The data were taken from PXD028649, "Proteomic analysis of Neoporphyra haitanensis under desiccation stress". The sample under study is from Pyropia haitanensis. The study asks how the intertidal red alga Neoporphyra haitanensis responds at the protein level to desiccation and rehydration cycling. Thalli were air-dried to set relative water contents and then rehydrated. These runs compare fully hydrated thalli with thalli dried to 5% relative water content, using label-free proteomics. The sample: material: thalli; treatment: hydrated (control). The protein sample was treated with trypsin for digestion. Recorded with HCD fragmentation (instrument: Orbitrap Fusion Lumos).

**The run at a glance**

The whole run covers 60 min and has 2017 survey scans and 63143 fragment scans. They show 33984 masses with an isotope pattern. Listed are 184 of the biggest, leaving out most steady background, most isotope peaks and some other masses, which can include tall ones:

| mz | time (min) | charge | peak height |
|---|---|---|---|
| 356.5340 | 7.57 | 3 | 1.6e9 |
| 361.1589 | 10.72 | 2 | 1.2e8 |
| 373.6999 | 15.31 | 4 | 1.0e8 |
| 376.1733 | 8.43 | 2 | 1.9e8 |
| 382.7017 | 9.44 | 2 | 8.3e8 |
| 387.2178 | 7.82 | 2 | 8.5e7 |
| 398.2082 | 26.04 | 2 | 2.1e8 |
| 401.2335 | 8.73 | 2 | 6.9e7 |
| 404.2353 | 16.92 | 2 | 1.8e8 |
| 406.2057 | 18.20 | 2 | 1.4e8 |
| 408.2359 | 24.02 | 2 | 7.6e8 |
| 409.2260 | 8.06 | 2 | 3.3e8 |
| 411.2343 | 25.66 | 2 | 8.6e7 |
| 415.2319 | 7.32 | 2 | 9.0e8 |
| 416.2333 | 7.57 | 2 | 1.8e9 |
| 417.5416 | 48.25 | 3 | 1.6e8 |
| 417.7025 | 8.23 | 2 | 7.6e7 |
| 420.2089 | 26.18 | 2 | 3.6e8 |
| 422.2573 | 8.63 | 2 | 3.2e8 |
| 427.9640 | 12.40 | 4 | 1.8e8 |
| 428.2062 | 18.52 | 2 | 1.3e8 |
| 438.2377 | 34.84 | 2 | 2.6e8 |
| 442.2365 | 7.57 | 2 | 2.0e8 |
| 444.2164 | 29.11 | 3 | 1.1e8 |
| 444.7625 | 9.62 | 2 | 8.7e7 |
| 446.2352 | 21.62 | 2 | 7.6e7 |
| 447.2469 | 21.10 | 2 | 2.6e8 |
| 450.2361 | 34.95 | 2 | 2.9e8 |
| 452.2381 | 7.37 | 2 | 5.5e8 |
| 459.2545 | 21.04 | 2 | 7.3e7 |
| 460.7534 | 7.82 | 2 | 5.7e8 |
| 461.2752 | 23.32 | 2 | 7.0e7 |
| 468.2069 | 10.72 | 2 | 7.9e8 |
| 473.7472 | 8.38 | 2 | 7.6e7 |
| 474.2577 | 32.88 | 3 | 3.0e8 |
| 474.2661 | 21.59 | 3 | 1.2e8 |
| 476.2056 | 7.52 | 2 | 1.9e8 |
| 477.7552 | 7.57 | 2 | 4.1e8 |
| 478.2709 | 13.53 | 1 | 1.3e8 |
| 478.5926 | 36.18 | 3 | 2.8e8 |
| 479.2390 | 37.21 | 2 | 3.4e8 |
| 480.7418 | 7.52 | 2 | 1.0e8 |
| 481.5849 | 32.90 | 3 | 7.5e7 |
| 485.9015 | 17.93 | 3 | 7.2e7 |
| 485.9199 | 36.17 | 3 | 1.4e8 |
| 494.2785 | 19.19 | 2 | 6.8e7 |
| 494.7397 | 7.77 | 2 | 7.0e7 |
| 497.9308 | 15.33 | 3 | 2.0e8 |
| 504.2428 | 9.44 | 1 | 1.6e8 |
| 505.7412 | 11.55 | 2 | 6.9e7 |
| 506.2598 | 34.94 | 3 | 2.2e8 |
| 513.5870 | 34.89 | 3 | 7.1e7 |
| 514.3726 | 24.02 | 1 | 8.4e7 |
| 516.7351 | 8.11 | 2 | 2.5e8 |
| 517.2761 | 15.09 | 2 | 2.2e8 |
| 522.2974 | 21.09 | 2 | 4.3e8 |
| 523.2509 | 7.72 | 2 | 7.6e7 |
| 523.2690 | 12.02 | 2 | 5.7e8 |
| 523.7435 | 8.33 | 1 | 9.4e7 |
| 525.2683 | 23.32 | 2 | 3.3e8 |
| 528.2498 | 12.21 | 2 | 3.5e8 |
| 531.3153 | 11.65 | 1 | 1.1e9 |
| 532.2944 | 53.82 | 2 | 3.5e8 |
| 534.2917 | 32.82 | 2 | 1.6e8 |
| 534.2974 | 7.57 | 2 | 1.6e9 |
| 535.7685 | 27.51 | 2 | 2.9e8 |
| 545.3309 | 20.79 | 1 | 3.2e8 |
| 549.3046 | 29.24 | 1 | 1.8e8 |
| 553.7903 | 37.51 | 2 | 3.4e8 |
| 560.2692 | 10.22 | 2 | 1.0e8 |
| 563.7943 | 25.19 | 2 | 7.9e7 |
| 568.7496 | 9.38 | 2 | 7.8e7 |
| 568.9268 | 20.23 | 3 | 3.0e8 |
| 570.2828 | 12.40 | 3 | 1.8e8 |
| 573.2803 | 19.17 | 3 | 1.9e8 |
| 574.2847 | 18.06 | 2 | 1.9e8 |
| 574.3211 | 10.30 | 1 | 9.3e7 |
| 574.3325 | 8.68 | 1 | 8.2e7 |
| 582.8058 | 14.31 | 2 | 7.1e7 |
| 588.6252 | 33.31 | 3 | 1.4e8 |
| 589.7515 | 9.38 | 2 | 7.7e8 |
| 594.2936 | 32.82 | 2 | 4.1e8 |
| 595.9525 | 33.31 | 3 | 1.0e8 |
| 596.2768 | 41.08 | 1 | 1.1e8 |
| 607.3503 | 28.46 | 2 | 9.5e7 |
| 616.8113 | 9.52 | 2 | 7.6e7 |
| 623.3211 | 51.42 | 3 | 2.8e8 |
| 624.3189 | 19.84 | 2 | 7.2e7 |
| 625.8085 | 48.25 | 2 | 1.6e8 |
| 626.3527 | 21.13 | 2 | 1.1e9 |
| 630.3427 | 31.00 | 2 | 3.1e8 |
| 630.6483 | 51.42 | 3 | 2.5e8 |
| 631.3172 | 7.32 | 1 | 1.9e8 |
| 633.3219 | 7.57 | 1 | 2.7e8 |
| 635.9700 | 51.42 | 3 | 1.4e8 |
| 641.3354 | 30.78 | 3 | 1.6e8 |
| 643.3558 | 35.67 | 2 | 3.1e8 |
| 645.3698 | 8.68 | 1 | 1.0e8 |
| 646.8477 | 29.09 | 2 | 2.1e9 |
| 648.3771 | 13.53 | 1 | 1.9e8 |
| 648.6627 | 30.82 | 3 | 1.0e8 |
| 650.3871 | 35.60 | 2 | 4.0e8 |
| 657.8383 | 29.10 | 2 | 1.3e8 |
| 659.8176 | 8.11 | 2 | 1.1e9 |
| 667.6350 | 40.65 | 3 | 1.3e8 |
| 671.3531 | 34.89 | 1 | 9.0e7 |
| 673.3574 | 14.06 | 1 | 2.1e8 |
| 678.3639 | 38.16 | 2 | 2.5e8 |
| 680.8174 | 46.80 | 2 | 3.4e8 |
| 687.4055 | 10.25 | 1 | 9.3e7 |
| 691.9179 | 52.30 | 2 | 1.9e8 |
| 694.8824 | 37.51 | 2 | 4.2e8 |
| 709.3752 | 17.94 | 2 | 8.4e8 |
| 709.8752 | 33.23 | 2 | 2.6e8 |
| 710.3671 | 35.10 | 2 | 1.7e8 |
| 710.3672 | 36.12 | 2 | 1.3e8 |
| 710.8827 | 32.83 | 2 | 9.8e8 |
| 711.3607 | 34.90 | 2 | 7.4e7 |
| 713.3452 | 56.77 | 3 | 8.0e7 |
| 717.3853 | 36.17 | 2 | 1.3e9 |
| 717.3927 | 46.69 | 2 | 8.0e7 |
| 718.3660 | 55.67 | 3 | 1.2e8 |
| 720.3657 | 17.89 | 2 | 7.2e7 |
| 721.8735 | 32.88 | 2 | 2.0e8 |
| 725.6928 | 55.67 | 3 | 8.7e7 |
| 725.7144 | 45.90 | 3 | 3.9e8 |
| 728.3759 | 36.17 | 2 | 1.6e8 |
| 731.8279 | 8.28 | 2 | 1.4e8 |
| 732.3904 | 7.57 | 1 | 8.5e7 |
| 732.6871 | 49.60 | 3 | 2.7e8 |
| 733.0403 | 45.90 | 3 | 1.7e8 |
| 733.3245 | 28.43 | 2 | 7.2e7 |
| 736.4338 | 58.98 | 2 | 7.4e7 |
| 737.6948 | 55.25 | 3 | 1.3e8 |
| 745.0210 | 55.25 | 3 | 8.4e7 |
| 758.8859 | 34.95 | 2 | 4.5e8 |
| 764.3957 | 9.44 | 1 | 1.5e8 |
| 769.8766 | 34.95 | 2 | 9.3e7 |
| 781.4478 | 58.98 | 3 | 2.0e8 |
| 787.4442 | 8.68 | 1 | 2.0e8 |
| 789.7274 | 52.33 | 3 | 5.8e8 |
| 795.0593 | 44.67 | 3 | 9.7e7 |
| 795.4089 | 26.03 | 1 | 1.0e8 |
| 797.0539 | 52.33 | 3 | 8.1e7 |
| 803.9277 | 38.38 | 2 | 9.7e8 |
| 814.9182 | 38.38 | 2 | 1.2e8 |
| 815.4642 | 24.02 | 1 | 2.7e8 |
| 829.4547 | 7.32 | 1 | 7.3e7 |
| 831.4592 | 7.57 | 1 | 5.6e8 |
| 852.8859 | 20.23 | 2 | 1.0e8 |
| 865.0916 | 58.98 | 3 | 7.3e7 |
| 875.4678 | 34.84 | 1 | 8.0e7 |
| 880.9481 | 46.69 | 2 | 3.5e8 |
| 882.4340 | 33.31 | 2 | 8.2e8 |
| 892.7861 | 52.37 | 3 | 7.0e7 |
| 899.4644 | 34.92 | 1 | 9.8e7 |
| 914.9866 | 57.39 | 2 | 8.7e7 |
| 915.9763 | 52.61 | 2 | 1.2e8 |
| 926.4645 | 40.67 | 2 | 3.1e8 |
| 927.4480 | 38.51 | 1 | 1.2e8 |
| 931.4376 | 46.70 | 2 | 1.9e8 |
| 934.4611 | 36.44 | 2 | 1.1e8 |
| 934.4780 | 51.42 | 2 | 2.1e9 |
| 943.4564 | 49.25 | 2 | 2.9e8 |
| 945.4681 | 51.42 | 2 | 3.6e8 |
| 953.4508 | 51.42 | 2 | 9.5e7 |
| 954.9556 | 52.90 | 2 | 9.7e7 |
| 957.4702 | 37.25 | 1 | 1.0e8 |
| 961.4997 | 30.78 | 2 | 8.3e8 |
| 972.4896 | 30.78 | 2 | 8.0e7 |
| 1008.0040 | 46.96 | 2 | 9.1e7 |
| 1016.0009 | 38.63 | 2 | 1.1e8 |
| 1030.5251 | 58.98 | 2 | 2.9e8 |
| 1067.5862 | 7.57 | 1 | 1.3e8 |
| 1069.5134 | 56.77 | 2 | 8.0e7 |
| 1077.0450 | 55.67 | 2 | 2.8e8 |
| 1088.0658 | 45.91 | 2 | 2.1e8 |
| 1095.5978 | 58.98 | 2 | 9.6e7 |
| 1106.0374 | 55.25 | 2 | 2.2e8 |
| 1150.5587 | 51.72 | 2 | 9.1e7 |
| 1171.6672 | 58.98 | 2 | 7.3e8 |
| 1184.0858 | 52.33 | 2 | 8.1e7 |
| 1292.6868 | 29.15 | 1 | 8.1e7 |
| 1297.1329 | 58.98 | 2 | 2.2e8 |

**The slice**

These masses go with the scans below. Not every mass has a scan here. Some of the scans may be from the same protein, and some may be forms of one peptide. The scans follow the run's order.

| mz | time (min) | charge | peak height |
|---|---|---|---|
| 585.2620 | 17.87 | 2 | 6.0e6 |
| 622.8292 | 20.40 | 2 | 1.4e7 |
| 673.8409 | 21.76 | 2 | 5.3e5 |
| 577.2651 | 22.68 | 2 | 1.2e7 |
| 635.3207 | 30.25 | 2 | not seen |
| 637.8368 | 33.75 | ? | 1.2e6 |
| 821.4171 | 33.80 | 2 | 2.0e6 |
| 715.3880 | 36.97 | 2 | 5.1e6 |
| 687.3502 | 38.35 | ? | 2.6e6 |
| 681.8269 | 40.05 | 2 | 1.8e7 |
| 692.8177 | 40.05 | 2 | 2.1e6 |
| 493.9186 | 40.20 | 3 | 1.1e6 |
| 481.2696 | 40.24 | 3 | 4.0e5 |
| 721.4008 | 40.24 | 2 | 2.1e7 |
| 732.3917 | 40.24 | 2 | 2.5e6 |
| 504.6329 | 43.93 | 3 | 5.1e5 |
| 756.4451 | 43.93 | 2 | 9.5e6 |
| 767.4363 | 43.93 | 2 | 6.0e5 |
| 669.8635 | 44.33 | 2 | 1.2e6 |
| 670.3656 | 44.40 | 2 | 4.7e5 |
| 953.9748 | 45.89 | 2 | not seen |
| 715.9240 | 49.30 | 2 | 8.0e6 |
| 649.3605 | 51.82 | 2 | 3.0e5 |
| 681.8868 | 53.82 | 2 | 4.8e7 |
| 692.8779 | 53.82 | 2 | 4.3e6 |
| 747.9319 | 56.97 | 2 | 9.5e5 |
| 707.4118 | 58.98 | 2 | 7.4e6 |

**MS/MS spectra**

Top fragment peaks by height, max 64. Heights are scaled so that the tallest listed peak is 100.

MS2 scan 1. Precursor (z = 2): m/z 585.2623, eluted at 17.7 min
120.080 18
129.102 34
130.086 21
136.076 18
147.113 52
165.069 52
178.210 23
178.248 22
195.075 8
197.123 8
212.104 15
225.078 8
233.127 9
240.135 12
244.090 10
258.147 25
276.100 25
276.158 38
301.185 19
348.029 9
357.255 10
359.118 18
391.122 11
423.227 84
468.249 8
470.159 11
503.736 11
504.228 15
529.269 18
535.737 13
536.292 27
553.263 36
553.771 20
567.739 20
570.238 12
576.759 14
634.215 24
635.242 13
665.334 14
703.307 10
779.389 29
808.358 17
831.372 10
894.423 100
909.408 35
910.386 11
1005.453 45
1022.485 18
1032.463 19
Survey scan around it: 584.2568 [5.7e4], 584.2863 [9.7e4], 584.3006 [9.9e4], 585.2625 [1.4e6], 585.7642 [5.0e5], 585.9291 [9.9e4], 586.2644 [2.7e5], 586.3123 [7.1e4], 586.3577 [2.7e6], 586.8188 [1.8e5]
Shortlist:
#1 M(ox)QDNEIFEK (almost certain, 99%)
Ions assigned: imm. F at 120.080, y1-H2O at 129.102, y1-NH3 at 130.086, y1 at 147.113, b2-CH4SO at 212.104, y2-H2O at 258.147, b2 at 276.100, y2 at 276.158, int(DNE) at 359.118, b3 at 391.122, y3 at 423.227, p-CH4SO 2+ at 553.263, b5 at 634.215, y6 at 779.389, y7 at 894.423, y8-NH3 at 1005.453, y8 at 1022.485

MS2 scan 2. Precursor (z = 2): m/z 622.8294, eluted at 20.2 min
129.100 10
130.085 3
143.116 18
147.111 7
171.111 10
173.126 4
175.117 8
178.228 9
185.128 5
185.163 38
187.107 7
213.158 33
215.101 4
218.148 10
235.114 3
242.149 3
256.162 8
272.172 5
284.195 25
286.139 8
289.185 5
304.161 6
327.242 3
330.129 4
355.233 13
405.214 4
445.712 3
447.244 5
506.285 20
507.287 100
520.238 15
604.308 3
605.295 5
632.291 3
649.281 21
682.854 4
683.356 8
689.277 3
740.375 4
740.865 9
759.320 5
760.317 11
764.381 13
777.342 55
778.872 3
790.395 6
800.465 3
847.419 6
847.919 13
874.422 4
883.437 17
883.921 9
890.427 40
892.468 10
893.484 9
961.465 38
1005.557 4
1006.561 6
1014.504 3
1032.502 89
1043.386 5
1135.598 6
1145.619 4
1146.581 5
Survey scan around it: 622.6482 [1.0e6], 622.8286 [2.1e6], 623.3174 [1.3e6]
Shortlist:
#1 VLAAIQESEER (almost certain, 99%)
Ions assigned: y1 at 175.117, int(LA) at 185.128, a2 at 185.163, b2 at 213.158, int(IQ) at 242.149, b3 at 284.195, y2 at 304.161, a4 at 327.242, b4 at 355.233, y7 2+ at 445.712, y4 at 520.238, y5 at 649.281, y6-H2O at 759.320, y6-NH3 at 760.317, y6 at 777.342, y7 at 890.427, y8 at 961.465, y9-H2O at 1014.504, y9 at 1032.502

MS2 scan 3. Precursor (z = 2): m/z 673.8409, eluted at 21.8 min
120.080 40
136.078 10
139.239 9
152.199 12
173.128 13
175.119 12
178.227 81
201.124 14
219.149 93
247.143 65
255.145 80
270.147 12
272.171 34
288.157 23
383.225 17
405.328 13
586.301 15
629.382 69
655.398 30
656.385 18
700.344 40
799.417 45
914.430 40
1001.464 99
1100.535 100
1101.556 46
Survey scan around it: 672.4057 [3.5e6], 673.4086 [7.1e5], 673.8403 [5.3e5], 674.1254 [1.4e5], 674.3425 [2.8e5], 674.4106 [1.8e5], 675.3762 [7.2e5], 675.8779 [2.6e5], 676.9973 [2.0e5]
Shortlist:
#1 FVVSDVNGEQPR (almost certain, 99%)
Ions assigned: imm. F at 120.080, y1 at 175.119, a2 at 219.149, b2 at 247.143, y2-NH3 at 255.145, y2 at 272.171, y5 at 586.301, y6 at 700.344, y7 at 799.417, y8 at 914.430, y9 at 1001.464, y10 at 1100.535

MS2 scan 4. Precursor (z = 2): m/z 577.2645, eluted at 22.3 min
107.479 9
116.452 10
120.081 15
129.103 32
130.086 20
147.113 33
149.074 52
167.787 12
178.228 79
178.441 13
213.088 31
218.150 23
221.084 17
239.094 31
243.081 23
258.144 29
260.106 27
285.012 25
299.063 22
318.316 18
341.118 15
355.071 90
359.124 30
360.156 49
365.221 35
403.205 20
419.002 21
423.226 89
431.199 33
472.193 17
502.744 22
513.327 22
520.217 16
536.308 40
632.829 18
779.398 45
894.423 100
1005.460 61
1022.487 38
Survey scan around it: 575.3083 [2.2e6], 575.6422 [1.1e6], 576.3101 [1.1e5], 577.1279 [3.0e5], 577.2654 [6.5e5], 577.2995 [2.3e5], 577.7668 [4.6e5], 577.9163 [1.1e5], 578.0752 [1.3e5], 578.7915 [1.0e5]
Relative to scan 1, the neutral mass is about 16.00 Da lighter. Shared peaks include that scan's y1, y3, y6, y7 and y8. Moved by the same mass: scan 1's b2 to 260.106.
Shortlist:
#1 MQDNEIFEK (almost certain, 99%)
Ions assigned: imm. F at 120.081, y1-H2O at 129.103, y1-NH3 at 130.086, y1 at 147.113, b2-NH3 at 243.081, y2-H2O at 258.144, b2 at 260.106, y3 at 423.226, y8-H2O 2+ at 502.744, y4 at 536.308, y6 at 779.398, y7 at 894.423, y8-NH3 at 1005.460, y8 at 1022.487

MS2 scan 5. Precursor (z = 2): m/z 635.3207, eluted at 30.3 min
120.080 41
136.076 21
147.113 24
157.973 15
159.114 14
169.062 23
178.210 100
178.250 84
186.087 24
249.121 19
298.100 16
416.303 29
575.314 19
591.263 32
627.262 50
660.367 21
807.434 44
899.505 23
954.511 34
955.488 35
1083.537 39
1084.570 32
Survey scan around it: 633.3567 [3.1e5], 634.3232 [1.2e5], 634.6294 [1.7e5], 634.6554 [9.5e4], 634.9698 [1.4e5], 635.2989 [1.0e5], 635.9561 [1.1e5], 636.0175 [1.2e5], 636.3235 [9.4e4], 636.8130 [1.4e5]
Shortlist:
#1 GQEFFEDLRK at M+1 (almost certain, 99%)
Ions assigned: imm. F at 120.080, y1 at 147.113, b2-NH3 at 169.062, b2 at 186.087, b3-NH3 at 298.100, y3 at 416.303, b5-H2O at 591.263, y5 at 660.367, y6 at 807.434, y7 at 954.511, y8 at 1083.537

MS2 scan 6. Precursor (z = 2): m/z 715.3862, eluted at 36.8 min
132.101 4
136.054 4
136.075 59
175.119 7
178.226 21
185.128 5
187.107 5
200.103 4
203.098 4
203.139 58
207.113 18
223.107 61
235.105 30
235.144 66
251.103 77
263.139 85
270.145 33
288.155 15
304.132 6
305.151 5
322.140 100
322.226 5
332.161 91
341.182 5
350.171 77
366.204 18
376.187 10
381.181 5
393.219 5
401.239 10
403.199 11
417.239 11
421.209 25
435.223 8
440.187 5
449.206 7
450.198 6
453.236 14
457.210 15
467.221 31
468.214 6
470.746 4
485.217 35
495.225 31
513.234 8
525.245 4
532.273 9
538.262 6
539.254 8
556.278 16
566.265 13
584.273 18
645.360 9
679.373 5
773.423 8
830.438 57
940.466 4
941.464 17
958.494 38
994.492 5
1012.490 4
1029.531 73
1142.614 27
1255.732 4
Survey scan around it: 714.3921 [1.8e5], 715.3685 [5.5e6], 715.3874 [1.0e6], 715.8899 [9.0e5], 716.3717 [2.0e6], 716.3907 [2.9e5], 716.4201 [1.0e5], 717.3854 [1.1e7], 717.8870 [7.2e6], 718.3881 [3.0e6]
Shortlist:
#1 SSILAQGQLDIER (almost certain, 99%)
Ions assigned: y1 at 175.119, b3-H2O at 270.145, b3 at 288.155, b4 at 401.239, y8-H2O 2+ at 470.746, y4 at 532.273, y5 at 645.360, y7 at 830.438, y8-NH3 at 941.464, y8 at 958.494, y9 at 1029.531, y10 at 1142.614

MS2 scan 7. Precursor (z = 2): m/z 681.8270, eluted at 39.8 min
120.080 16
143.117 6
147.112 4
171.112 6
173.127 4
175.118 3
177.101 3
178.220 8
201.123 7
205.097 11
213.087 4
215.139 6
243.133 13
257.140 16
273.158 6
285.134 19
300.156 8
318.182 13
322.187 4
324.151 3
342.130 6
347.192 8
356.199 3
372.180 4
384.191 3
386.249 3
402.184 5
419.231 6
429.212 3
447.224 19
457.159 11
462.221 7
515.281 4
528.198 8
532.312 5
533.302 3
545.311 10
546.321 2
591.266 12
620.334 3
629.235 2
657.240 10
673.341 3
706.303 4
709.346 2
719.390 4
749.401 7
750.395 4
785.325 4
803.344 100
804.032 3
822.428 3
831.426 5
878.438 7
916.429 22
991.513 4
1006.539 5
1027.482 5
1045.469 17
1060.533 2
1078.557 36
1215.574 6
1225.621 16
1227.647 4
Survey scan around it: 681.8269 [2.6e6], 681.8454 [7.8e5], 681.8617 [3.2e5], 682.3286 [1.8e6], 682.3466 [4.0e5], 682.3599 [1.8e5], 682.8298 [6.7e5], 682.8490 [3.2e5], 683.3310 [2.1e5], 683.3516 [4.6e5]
Shortlist:
#1 FGIEIPDEDAEK (almost certain, 99%)
Ions assigned: imm. F at 120.080, int(GI-CO) at 143.117, y1 at 147.112, int(GI) at 171.112, a2 at 177.101, b2 at 205.097, int(PD) at 213.087, int(IE-CO) at 215.139, int(IE) at 243.133, int(GIE) at 300.156, b3 at 318.182, int(PDE) at 342.130, y3 at 347.192, a4 at 419.231, b4-H2O at 429.212, b4 at 447.224, int(PDED) at 457.159, y4 at 462.221, int(PDEDA) at 528.198, y5 at 591.266, int(PDEDAE) at 657.240, y7-H2O at 785.325, y7 at 803.344, y8 at 916.429, y9 at 1045.469, y11 at 1215.574

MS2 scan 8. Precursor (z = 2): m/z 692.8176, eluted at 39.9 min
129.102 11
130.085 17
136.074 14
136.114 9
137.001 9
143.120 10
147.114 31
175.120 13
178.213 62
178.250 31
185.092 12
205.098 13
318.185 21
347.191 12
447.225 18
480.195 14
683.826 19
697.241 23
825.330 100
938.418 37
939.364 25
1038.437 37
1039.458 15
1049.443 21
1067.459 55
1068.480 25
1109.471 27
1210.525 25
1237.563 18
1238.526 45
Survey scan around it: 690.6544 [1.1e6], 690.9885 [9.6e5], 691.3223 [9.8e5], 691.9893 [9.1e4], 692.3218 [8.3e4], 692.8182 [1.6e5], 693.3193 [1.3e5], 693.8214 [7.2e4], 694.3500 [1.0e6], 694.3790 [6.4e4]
Relative to scan 7, this peptide measures about 21.98 Da heavier. Recurring here: that scan's b2, b3, b4, y1 and y3. Moved by the same mass: that scan's y7 to 825.330, y8 to 938.418, y9 to 1067.459, y11 to 1237.563.
Shortlist:
#1 FGIEIPDEDAEK + a sodium ion in place of a proton (+21.982 Da) (site open) (highly likely, 90%)
Ions assigned: y1-H2O at 129.102, y1-NH3 at 130.085, y1 at 147.114, b2 at 205.098, b3 at 318.185, y3 at 347.191, b4 at 447.225, p-H2O 2+ at 683.826, y7 at 825.330, y8 at 938.418, b9 at 1038.437, y9-H2O at 1049.443, y9 at 1067.459, b10 at 1109.471, a11 at 1210.525, y11 at 1237.563, b11 at 1238.526

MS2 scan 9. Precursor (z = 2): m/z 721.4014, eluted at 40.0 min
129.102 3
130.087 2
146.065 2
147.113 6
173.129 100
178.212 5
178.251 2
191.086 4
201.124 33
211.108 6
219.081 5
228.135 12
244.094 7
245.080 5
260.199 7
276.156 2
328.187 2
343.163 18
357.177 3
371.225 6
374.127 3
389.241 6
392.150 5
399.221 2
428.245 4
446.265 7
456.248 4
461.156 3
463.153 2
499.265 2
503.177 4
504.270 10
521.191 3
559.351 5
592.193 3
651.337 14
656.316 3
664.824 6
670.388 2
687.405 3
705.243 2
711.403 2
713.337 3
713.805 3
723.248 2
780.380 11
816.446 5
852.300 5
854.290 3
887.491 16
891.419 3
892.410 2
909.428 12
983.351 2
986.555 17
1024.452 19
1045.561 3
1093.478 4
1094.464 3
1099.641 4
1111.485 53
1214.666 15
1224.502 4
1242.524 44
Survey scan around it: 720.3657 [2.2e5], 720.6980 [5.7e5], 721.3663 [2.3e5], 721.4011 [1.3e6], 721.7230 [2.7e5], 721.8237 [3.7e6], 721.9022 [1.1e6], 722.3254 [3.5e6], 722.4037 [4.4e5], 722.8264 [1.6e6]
Shortlist:
#1 VQDIVAEQLGIEK (almost certain, 99%)
Ions assigned: y1-H2O at 129.102, y1-NH3 at 130.087, y1 at 147.113, b2-NH3 at 211.108, b2 at 228.135, y2 at 276.156, int(DIV) at 328.187, b3 at 343.163, int(QDI) at 357.177, y3-H2O at 371.225, y3 at 389.241, y4 at 446.265, b4 at 456.248, y5 at 559.351, y6-NH3 at 670.388, y6 at 687.405, y7 at 816.446, y8 at 887.491, y9 at 986.555, y10 at 1099.641, y11 at 1214.666

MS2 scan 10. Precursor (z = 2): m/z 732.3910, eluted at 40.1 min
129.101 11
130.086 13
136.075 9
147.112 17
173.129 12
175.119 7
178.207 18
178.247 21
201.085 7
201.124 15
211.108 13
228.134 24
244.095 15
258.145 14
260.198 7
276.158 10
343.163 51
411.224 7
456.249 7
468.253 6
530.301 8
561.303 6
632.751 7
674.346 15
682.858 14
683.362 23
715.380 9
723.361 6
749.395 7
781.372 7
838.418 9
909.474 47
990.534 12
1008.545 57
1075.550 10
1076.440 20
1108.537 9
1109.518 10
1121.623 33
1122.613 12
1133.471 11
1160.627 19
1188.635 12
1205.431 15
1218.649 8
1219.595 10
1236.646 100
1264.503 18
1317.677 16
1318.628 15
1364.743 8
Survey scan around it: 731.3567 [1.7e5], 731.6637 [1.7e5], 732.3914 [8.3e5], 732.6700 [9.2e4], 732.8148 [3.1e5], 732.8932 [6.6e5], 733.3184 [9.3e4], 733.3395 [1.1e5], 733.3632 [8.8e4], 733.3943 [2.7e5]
Compared with scan 9, this peptide measures about 21.98 Da heavier. Recurring here: scan 9's b2, b3, b4, y1 and y2. Moved by the same mass: that scan's y7 to 838.418, y8 to 909.474, y9 to 1008.545, y10 to 1121.623, y11 to 1236.646.
Shortlist:
#1 VQDIVAEQLGIEK with a sodium ion in place of a proton (+21.982 Da); the site is not settled (highly likely, 90%)
Ions assigned: y1-NH3 at 130.086, y1 at 147.112, b2-NH3 at 211.108, b2 at 228.134, int(QD) at 244.095, y2-H2O at 258.145, y2 at 276.158, b3 at 343.163, b4 at 456.249, y10 2+ at 561.303, y12-NH3 2+ at 674.346, y12 2+ at 682.858, y7 at 838.418, y8 at 909.474, y9-H2O at 990.534, y9 at 1008.545, b10 at 1075.550, y10 at 1121.623, a11 at 1160.627, b11 at 1188.635, y11-H2O at 1218.649, y11-NH3 at 1219.595, y11 at 1236.646, b12 at 1317.677

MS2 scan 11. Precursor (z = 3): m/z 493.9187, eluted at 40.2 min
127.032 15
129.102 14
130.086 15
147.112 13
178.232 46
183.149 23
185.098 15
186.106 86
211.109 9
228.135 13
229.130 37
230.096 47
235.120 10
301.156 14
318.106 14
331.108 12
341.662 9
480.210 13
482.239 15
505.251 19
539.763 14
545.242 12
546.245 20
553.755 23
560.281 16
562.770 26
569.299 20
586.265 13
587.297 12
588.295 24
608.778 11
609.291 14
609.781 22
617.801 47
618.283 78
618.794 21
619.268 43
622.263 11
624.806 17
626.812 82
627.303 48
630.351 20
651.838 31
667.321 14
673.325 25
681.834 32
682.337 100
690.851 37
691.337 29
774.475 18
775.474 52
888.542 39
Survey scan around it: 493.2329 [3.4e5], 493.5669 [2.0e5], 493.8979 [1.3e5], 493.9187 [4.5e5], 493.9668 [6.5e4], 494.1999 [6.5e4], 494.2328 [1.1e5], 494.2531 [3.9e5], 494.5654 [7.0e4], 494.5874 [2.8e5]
Shortlist: unknown

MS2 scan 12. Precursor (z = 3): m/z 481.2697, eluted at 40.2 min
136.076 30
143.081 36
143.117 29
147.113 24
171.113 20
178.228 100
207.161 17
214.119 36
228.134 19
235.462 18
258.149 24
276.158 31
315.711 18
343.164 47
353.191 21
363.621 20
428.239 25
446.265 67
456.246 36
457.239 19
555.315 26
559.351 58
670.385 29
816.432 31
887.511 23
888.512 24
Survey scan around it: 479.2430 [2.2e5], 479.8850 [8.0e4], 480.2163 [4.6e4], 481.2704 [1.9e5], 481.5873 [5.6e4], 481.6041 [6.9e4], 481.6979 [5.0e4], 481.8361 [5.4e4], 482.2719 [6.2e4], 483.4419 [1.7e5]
Same neutral mass as scan 9, at another charge and at about the same time. Shared peaks include that scan's b2, b3, b4, y1, y2, y4, y5 and y7.
Shortlist:
#1 VQDIVAEQLGIEK (almost certain, 99%)
Ions assigned: int(VA-CO) at 143.117, y1 at 147.113, int(VA) at 171.113, b2 at 228.134, y2-H2O at 258.149, y2 at 276.158, b3 at 343.164, y4 at 446.265, b4 at 456.246, b5 at 555.315, y5 at 559.351, y6-NH3 at 670.385, y7 at 816.432

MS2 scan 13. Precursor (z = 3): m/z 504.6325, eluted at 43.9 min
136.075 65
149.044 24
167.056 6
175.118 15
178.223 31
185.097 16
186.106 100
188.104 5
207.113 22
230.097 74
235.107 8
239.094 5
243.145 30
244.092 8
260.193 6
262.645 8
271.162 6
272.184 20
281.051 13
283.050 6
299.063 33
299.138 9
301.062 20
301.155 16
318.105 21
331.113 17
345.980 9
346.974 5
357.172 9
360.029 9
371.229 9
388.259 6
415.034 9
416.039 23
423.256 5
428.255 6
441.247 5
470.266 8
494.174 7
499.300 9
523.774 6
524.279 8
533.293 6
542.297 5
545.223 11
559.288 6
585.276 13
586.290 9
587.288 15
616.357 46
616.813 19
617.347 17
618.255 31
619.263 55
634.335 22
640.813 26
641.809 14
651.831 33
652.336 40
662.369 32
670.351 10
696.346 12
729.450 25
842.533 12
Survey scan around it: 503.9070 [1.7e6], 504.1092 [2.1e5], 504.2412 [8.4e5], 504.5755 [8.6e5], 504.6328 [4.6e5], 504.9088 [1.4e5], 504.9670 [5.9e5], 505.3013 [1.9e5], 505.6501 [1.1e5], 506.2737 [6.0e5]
Shortlist:
#1 QLAQTQIIIDQIK (highly likely, 90%)
Ions assigned: y2 at 260.193, y3-NH3 at 371.229, y3 at 388.259, b4 at 441.247, b5-H2O at 524.279, b5 at 542.297, y5 at 616.357, b6-H2O at 652.336, b6 at 670.351, y6 at 729.450, y7 at 842.533

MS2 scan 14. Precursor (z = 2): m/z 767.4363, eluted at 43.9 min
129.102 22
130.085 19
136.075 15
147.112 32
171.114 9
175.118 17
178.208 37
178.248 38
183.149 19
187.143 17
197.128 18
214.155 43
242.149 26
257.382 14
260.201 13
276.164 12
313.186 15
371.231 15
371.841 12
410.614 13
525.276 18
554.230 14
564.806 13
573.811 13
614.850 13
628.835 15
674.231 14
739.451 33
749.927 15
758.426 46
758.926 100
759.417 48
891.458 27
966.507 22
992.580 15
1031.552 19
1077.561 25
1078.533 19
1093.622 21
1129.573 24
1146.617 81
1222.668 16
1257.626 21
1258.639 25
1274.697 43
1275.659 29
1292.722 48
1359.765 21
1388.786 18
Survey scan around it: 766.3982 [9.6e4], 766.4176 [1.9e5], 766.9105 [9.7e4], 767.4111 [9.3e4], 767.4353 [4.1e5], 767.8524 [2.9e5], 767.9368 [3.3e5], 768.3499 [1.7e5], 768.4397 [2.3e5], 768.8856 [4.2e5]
Shortlist:
#1 QLAQTQIIIDQIK and a sodium ion in place of a proton (+21.982 Da), position not fixed by the fragments (highly likely, 90%)
Ions assigned: y1-H2O at 129.102, y1-NH3 at 130.085, y1 at 147.112, a2 at 214.155, b2 at 242.149, y2 at 260.201, b3 at 313.186, y3-NH3 at 371.231, b5-NH3 at 525.276, p-H2O 2+ at 758.426, p-NH3 2+ at 758.926, y8 at 992.580, y9 at 1093.622, b10-NH3 at 1129.573, b10 at 1146.617, b11-NH3 at 1257.626, b11-NH3 M+1 at 1258.639, y11-H2O at 1274.697, y11 at 1292.722, y12-NH3 at 1388.786

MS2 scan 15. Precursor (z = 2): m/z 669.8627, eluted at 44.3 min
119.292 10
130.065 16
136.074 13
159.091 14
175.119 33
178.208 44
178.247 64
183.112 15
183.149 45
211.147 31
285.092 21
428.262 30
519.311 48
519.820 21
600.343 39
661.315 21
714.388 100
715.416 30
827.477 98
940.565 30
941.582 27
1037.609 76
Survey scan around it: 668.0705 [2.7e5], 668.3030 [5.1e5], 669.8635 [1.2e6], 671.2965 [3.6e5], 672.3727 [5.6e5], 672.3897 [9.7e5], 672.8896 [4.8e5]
Shortlist:
#1 WDPLLNATPGVR (almost certain, 99%)
Ions assigned: imm. W at 159.091, y1 at 175.119, y4 at 428.262, y10 2+ at 519.311, y6 at 600.343, y7 at 714.388, y8 at 827.477, y9 at 940.565, y10 at 1037.609

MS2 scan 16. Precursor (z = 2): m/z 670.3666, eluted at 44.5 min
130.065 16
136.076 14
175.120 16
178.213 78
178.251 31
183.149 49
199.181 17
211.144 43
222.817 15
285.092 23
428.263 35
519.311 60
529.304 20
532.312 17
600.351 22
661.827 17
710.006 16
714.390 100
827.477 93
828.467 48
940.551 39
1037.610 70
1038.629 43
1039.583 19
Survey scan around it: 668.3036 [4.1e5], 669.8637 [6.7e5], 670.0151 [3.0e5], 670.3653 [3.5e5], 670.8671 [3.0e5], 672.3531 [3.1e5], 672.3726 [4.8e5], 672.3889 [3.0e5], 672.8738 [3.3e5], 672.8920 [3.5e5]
Shortlist:
#1 WDPLLNATPGVR at M+1 (almost certain, 99%)
Ions assigned: y1 at 175.120, int(PL-CO) at 183.149, int(PL) at 211.144, y4 at 428.263, y10 2+ at 519.311, y5 at 529.304, y6 at 600.351, y7 at 714.390, y8 at 827.477, y9 at 940.551, y10 at 1037.610

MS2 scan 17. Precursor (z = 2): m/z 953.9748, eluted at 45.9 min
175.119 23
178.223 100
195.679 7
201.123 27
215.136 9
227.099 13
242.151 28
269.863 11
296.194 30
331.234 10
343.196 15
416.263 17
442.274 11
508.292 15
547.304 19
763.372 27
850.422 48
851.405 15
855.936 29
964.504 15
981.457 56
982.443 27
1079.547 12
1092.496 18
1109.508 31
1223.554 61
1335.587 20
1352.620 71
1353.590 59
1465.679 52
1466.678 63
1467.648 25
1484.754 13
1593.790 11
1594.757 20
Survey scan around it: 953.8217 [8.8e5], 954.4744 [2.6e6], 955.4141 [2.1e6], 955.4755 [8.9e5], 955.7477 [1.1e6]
Shortlist:
#1 VTLQLENQMSSEMQLR (almost certain, 99%)
Ions assigned: y1 at 175.119, b2 at 201.123, int(LQ) at 242.151, b3-H2O at 296.194, int(TLQ) at 343.196, y3 at 416.263, b4 at 442.274, y4 at 547.304, y6 at 763.372, y7 at 850.422, y8 at 981.457, y9-NH3 at 1092.496, y9 at 1109.508, y10 at 1223.554, y11-NH3 at 1335.587, y11 at 1352.620, y12 at 1465.679, y12 M+1 at 1466.678

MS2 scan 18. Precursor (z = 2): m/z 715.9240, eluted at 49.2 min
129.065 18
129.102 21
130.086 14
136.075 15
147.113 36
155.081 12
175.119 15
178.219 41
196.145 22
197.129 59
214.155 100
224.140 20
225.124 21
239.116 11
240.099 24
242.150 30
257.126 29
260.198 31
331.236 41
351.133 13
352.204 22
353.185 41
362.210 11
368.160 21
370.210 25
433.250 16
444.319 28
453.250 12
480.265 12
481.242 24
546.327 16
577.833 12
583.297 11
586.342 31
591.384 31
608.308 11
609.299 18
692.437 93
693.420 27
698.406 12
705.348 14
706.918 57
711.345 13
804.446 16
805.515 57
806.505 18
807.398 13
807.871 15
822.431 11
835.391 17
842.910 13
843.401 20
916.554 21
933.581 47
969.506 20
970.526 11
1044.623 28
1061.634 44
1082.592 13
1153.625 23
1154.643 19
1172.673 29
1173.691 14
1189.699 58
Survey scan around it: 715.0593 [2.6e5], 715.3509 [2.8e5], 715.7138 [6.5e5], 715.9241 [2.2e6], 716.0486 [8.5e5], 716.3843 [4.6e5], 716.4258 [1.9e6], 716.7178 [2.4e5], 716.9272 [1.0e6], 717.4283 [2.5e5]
Shortlist:
#1 QIQQQITFLALK (almost certain, 99%)
Ions assigned: y1-H2O at 129.102, y1-NH3 at 130.086, y1 at 147.113, a2 at 214.155, b2-H2O at 224.140, b2-NH3 at 225.124, b2 at 242.150, int(QQ) at 257.126, y2 at 260.198, y3 at 331.236, b3-H2O at 352.204, b3-NH3 at 353.185, int(ITF) at 362.210, b3 at 370.210, y4 at 444.319, b4-H2O at 480.265, b4-NH3 at 481.242, y10-H2O 2+ at 586.342, y5 at 591.384, b5-H2O at 608.308, b5-NH3 at 609.299, y6 at 692.437, p-H2O 2+ at 706.918, y7 at 805.515, y8-NH3 at 916.554, y8 at 933.581, b8-H2O at 969.506, y9-NH3 at 1044.623, y9 at 1061.634, b9-H2O at 1082.592, b10-H2O at 1153.625, y10-NH3 at 1172.673, y10 at 1189.699

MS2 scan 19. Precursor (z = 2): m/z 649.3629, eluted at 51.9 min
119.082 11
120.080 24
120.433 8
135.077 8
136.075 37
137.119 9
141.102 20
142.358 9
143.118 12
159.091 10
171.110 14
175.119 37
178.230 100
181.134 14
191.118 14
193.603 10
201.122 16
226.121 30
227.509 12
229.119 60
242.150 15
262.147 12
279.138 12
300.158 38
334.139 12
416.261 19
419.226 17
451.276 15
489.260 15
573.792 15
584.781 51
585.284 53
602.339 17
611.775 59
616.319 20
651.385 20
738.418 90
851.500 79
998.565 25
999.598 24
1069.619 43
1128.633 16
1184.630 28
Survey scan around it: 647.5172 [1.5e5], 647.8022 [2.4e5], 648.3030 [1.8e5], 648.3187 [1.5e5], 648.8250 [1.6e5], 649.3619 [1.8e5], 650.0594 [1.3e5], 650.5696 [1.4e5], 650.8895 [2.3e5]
Shortlist:
#1 IDAFLSTVIYR (almost certain, 99%)
Ions assigned: imm. F at 120.080, imm. Y at 136.075, y1 at 175.119, a2 at 201.122, b2 at 229.119, b3 at 300.158, int(DAF) at 334.139, y5 at 651.385, y6 at 738.418, y7 at 851.500, y8 at 998.565, y9 at 1069.619, y10 at 1184.630

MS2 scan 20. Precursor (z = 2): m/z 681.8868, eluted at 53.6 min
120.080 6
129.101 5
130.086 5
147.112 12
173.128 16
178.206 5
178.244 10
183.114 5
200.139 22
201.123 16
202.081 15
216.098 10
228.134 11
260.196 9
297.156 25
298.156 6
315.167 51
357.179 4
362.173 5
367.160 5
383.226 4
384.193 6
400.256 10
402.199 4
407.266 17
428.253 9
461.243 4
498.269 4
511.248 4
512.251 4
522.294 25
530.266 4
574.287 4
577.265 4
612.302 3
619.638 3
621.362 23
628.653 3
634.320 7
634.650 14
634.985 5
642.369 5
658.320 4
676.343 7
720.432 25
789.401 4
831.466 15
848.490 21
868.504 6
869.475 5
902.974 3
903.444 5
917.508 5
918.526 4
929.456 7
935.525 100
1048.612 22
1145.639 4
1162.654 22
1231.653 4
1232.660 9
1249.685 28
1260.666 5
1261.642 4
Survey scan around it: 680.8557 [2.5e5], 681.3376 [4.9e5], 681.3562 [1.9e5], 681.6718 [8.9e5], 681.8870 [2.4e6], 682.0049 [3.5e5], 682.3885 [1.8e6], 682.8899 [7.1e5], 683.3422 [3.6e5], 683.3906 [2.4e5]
Shortlist:
#1 ISNLSQVVDFIK (almost certain, 99%)
Ions assigned: imm. F at 120.080, y1-H2O at 129.101, y1-NH3 at 130.086, y1 at 147.112, a2 at 173.128, b2-H2O at 183.114, int(NL-CO) at 200.139, b2 at 201.123, int(SN) at 202.081, int(SQ) at 216.098, int(NL) at 228.134, y2 at 260.196, b3-H2O at 297.156, b3 at 315.167, int(VDF) at 362.173, a4 at 400.256, int(SNLS) at 402.199, y3 at 407.266, b4 at 428.253, int(VVDF) at 461.243, y4 at 522.294, y5 at 621.362, y6 at 720.432, y7-NH3 at 831.466, y7 at 848.490, y8-H2O at 917.508, y8 at 935.525, y9 at 1048.612, y10 at 1162.654, y11-NH3 at 1232.660, y11 at 1249.685

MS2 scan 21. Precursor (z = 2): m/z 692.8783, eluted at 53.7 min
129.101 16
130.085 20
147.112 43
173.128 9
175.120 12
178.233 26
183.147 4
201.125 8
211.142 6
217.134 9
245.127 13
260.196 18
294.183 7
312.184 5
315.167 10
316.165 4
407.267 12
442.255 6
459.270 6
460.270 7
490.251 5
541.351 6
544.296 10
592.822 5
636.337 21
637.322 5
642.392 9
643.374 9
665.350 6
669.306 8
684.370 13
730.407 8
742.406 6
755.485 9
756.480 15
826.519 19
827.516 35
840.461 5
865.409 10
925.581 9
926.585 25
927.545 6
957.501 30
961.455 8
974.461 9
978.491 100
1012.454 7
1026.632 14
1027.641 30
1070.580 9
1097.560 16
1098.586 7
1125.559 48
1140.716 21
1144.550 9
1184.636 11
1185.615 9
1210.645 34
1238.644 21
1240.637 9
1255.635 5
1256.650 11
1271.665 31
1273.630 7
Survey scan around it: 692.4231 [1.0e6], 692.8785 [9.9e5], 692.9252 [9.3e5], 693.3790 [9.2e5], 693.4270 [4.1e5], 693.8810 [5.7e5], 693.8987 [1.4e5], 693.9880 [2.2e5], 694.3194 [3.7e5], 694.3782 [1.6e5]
Relative to scan 20, the neutral mass is about 21.98 Da heavier. The peaks in common include that scan's b2, b3, y1, y2 and y3. Moved by the same mass: scan 20's y8 to 957.501, y9 to 1070.580, y10 to 1184.636, y11 to 1271.665.
Shortlist:
#1 ISNLSQVVDFIK plus a sodium ion in place of a proton (+21.982 Da), site not determined (highly likely, 90%)
Ions assigned: y1-H2O at 129.101, y1-NH3 at 130.085, y1 at 147.112, a2 at 173.128, b2 at 201.125, y2 at 260.196, b3 at 315.167, y3 at 407.267, y10 2+ at 592.822, y11 2+ at 636.337, p-NH3 2+ at 684.370, b7 at 742.406, y8 at 957.501, b9-NH3 at 961.455, b9 at 978.491, y9 at 1070.580, a10 at 1097.560, b10 at 1125.559, y10 at 1184.636, a11 at 1210.645, b11 at 1238.644, y11 at 1271.665

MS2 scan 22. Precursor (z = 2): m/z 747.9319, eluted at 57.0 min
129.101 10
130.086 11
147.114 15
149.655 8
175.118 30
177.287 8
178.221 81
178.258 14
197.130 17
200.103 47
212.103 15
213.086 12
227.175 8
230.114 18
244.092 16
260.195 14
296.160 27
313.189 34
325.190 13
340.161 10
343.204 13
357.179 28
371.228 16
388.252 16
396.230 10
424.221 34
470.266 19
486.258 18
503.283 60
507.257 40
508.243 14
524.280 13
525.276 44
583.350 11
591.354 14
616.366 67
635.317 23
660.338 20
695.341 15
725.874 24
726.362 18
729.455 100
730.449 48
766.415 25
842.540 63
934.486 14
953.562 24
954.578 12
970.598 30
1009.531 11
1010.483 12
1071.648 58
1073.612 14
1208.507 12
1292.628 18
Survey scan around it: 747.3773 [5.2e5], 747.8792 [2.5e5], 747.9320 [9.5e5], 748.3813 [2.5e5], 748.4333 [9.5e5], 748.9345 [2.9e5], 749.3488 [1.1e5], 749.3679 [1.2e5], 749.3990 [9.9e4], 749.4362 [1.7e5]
Relative to scan 13, the neutral mass is about 17.03 Da lighter. Recurring here: scan 13's y2, y3, y5, y6 and y7. Shifted by that mass: that scan's b4 to 424.221, b5 to 525.276.
Shortlist:
#1 (pyro)-QLAQTQIIIDQIK (almost certain, 99%)
Ions assigned: y1-NH3 at 130.086, y1 at 147.114, a2 at 197.130, int(AQ) at 200.103, int(QT-H2O) at 212.103, int(II) at 227.175, int(QT) at 230.114, int(DQ) at 244.092, y2 at 260.195, b3 at 296.160, int(LAQ) at 313.189, int(IDQ) at 357.179, y3-NH3 at 371.228, y3 at 388.252, b4 at 424.221, int(IIDQ) at 470.266, y4-NH3 at 486.258, y4 at 503.283, b5-H2O at 507.257, b5-NH3 at 508.243, b5 at 525.276, y10-H2O 2+ at 591.354, y5 at 616.366, b6-H2O at 635.317, y6 at 729.455, b7 at 766.415, y7 at 842.540, y8-NH3 at 953.562, y8 at 970.598, y9 at 1071.648

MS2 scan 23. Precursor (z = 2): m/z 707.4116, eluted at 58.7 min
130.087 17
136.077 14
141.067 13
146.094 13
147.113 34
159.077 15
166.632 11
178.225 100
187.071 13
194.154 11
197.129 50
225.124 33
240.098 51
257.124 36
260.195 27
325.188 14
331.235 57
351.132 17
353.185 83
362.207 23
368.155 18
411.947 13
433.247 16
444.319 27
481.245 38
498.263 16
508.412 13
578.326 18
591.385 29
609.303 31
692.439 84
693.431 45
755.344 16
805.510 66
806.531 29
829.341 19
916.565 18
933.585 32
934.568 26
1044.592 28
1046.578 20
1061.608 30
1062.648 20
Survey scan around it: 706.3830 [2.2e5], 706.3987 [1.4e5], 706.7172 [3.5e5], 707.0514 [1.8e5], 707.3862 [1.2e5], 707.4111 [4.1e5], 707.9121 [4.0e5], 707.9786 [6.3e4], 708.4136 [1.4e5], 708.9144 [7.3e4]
Relative to scan 18, the neutral mass is about 17.02 Da lighter. Shared peaks include that scan's y1, y2, y3, y4, y5, y6, y7 and y8. Shifted by that mass: that scan's b2 to 225.124, b3 to 353.185.
Shortlist:
#1 (pyro)-QIQQQITFLALK (almost certain, 99%)
Ions assigned: y1-NH3 at 130.087, y1 at 147.113, a2 at 197.129, b2 at 225.124, int(QQ) at 257.124, y2 at 260.195, a3 at 325.188, y3 at 331.235, b3 at 353.185, int(ITF) at 362.207, int(TFLA) at 433.247, y4 at 444.319, b4 at 481.245, y5 at 591.385, b5 at 609.303, y6 at 692.439, y7 at 805.510, y8-NH3 at 916.565, y8 at 933.585, y9-NH3 at 1044.592

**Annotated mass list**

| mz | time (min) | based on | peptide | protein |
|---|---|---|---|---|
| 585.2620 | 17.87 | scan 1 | M(ox)QDNEIFEK | acpP |
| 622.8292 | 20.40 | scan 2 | VLAAIQESEER | atpF |
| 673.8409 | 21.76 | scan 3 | FVVSDVNGEQPR | Uncharacterized protein (A0ACC3BRV4) |
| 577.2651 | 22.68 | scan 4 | MQDNEIFEK | acpP |
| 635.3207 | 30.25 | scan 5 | GQEFFEDLRK at M+1 | Uncharacterized protein (A0ACC3BRV4) |
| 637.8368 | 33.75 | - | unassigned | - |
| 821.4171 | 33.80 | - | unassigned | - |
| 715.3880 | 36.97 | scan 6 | SSILAQGQLDIER | atpF |
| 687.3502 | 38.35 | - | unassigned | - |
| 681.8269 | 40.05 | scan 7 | FGIEIPDEDAEK | acpP |
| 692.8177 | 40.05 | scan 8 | FGIEIPDEDAEK and a sodium ion in place of a proton (+21.982 Da), position not fixed by the fragments | acpP |
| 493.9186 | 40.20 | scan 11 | unassigned | - |
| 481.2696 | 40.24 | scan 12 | VQDIVAEQLGIEK | acpP |
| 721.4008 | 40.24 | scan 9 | VQDIVAEQLGIEK | acpP |
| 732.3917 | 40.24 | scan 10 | VQDIVAEQLGIEK and a sodium ion in place of a proton (+21.982 Da), position not fixed by the fragments | acpP |
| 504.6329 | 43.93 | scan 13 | QLAQTQIIIDQIK | atpF |
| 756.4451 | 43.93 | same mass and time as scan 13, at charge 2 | QLAQTQIIIDQIK | atpF |
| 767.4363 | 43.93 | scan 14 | QLAQTQIIIDQIK and a sodium ion in place of a proton (+21.982 Da), position not fixed by the fragments | atpF |
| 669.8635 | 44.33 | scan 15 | WDPLLNATPGVR | Uncharacterized protein (A0ACC3C3H7) |
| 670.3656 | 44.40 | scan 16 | WDPLLNATPGVR at M+1 | Uncharacterized protein (A0ACC3C3H7) |
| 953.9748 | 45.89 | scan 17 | VTLQLENQMSSEMQLR | atpF |
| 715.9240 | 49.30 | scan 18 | QIQQQITFLALK | atpF |
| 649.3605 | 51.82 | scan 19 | IDAFLSTVIYR | Uncharacterized protein (A0ACC3CIV5) |
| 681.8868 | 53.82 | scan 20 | ISNLSQVVDFIK | acpP |
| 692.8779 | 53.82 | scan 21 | ISNLSQVVDFIK with a sodium ion in place of a proton (+21.982 Da); the site is not settled | acpP |
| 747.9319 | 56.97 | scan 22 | (pyro)-QLAQTQIIIDQIK | atpF |
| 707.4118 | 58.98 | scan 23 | (pyro)-QIQQQITFLALK | atpF |

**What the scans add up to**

- Scans 1, 4, 7, 8, 9, 10, 12, 20 and 21: 4 peptides of Acyl carrier protein (acpP, M9PQY1, Pyropia haitanensis). These scans cover residues 1-22 and 53-76 of its 84 residues.
- Scans 2, 6, 13, 14, 17, 18, 22 and 23: 5 peptides of ATP synthase subunit b, chloroplastic (atpF, Q1XDP3, Pyropia yezoensis). These scans cover residues 63-73, 87-99, 111-123, 142-153 and 155-170 of its 183 residues.
- Scans 3 and 5: 2 peptides of Uncharacterized protein (I4F81_002912, A0ACC3BRV4, Pyropia yezoensis). These scans cover residues 187-198 and 654-663 of its 1081 residues.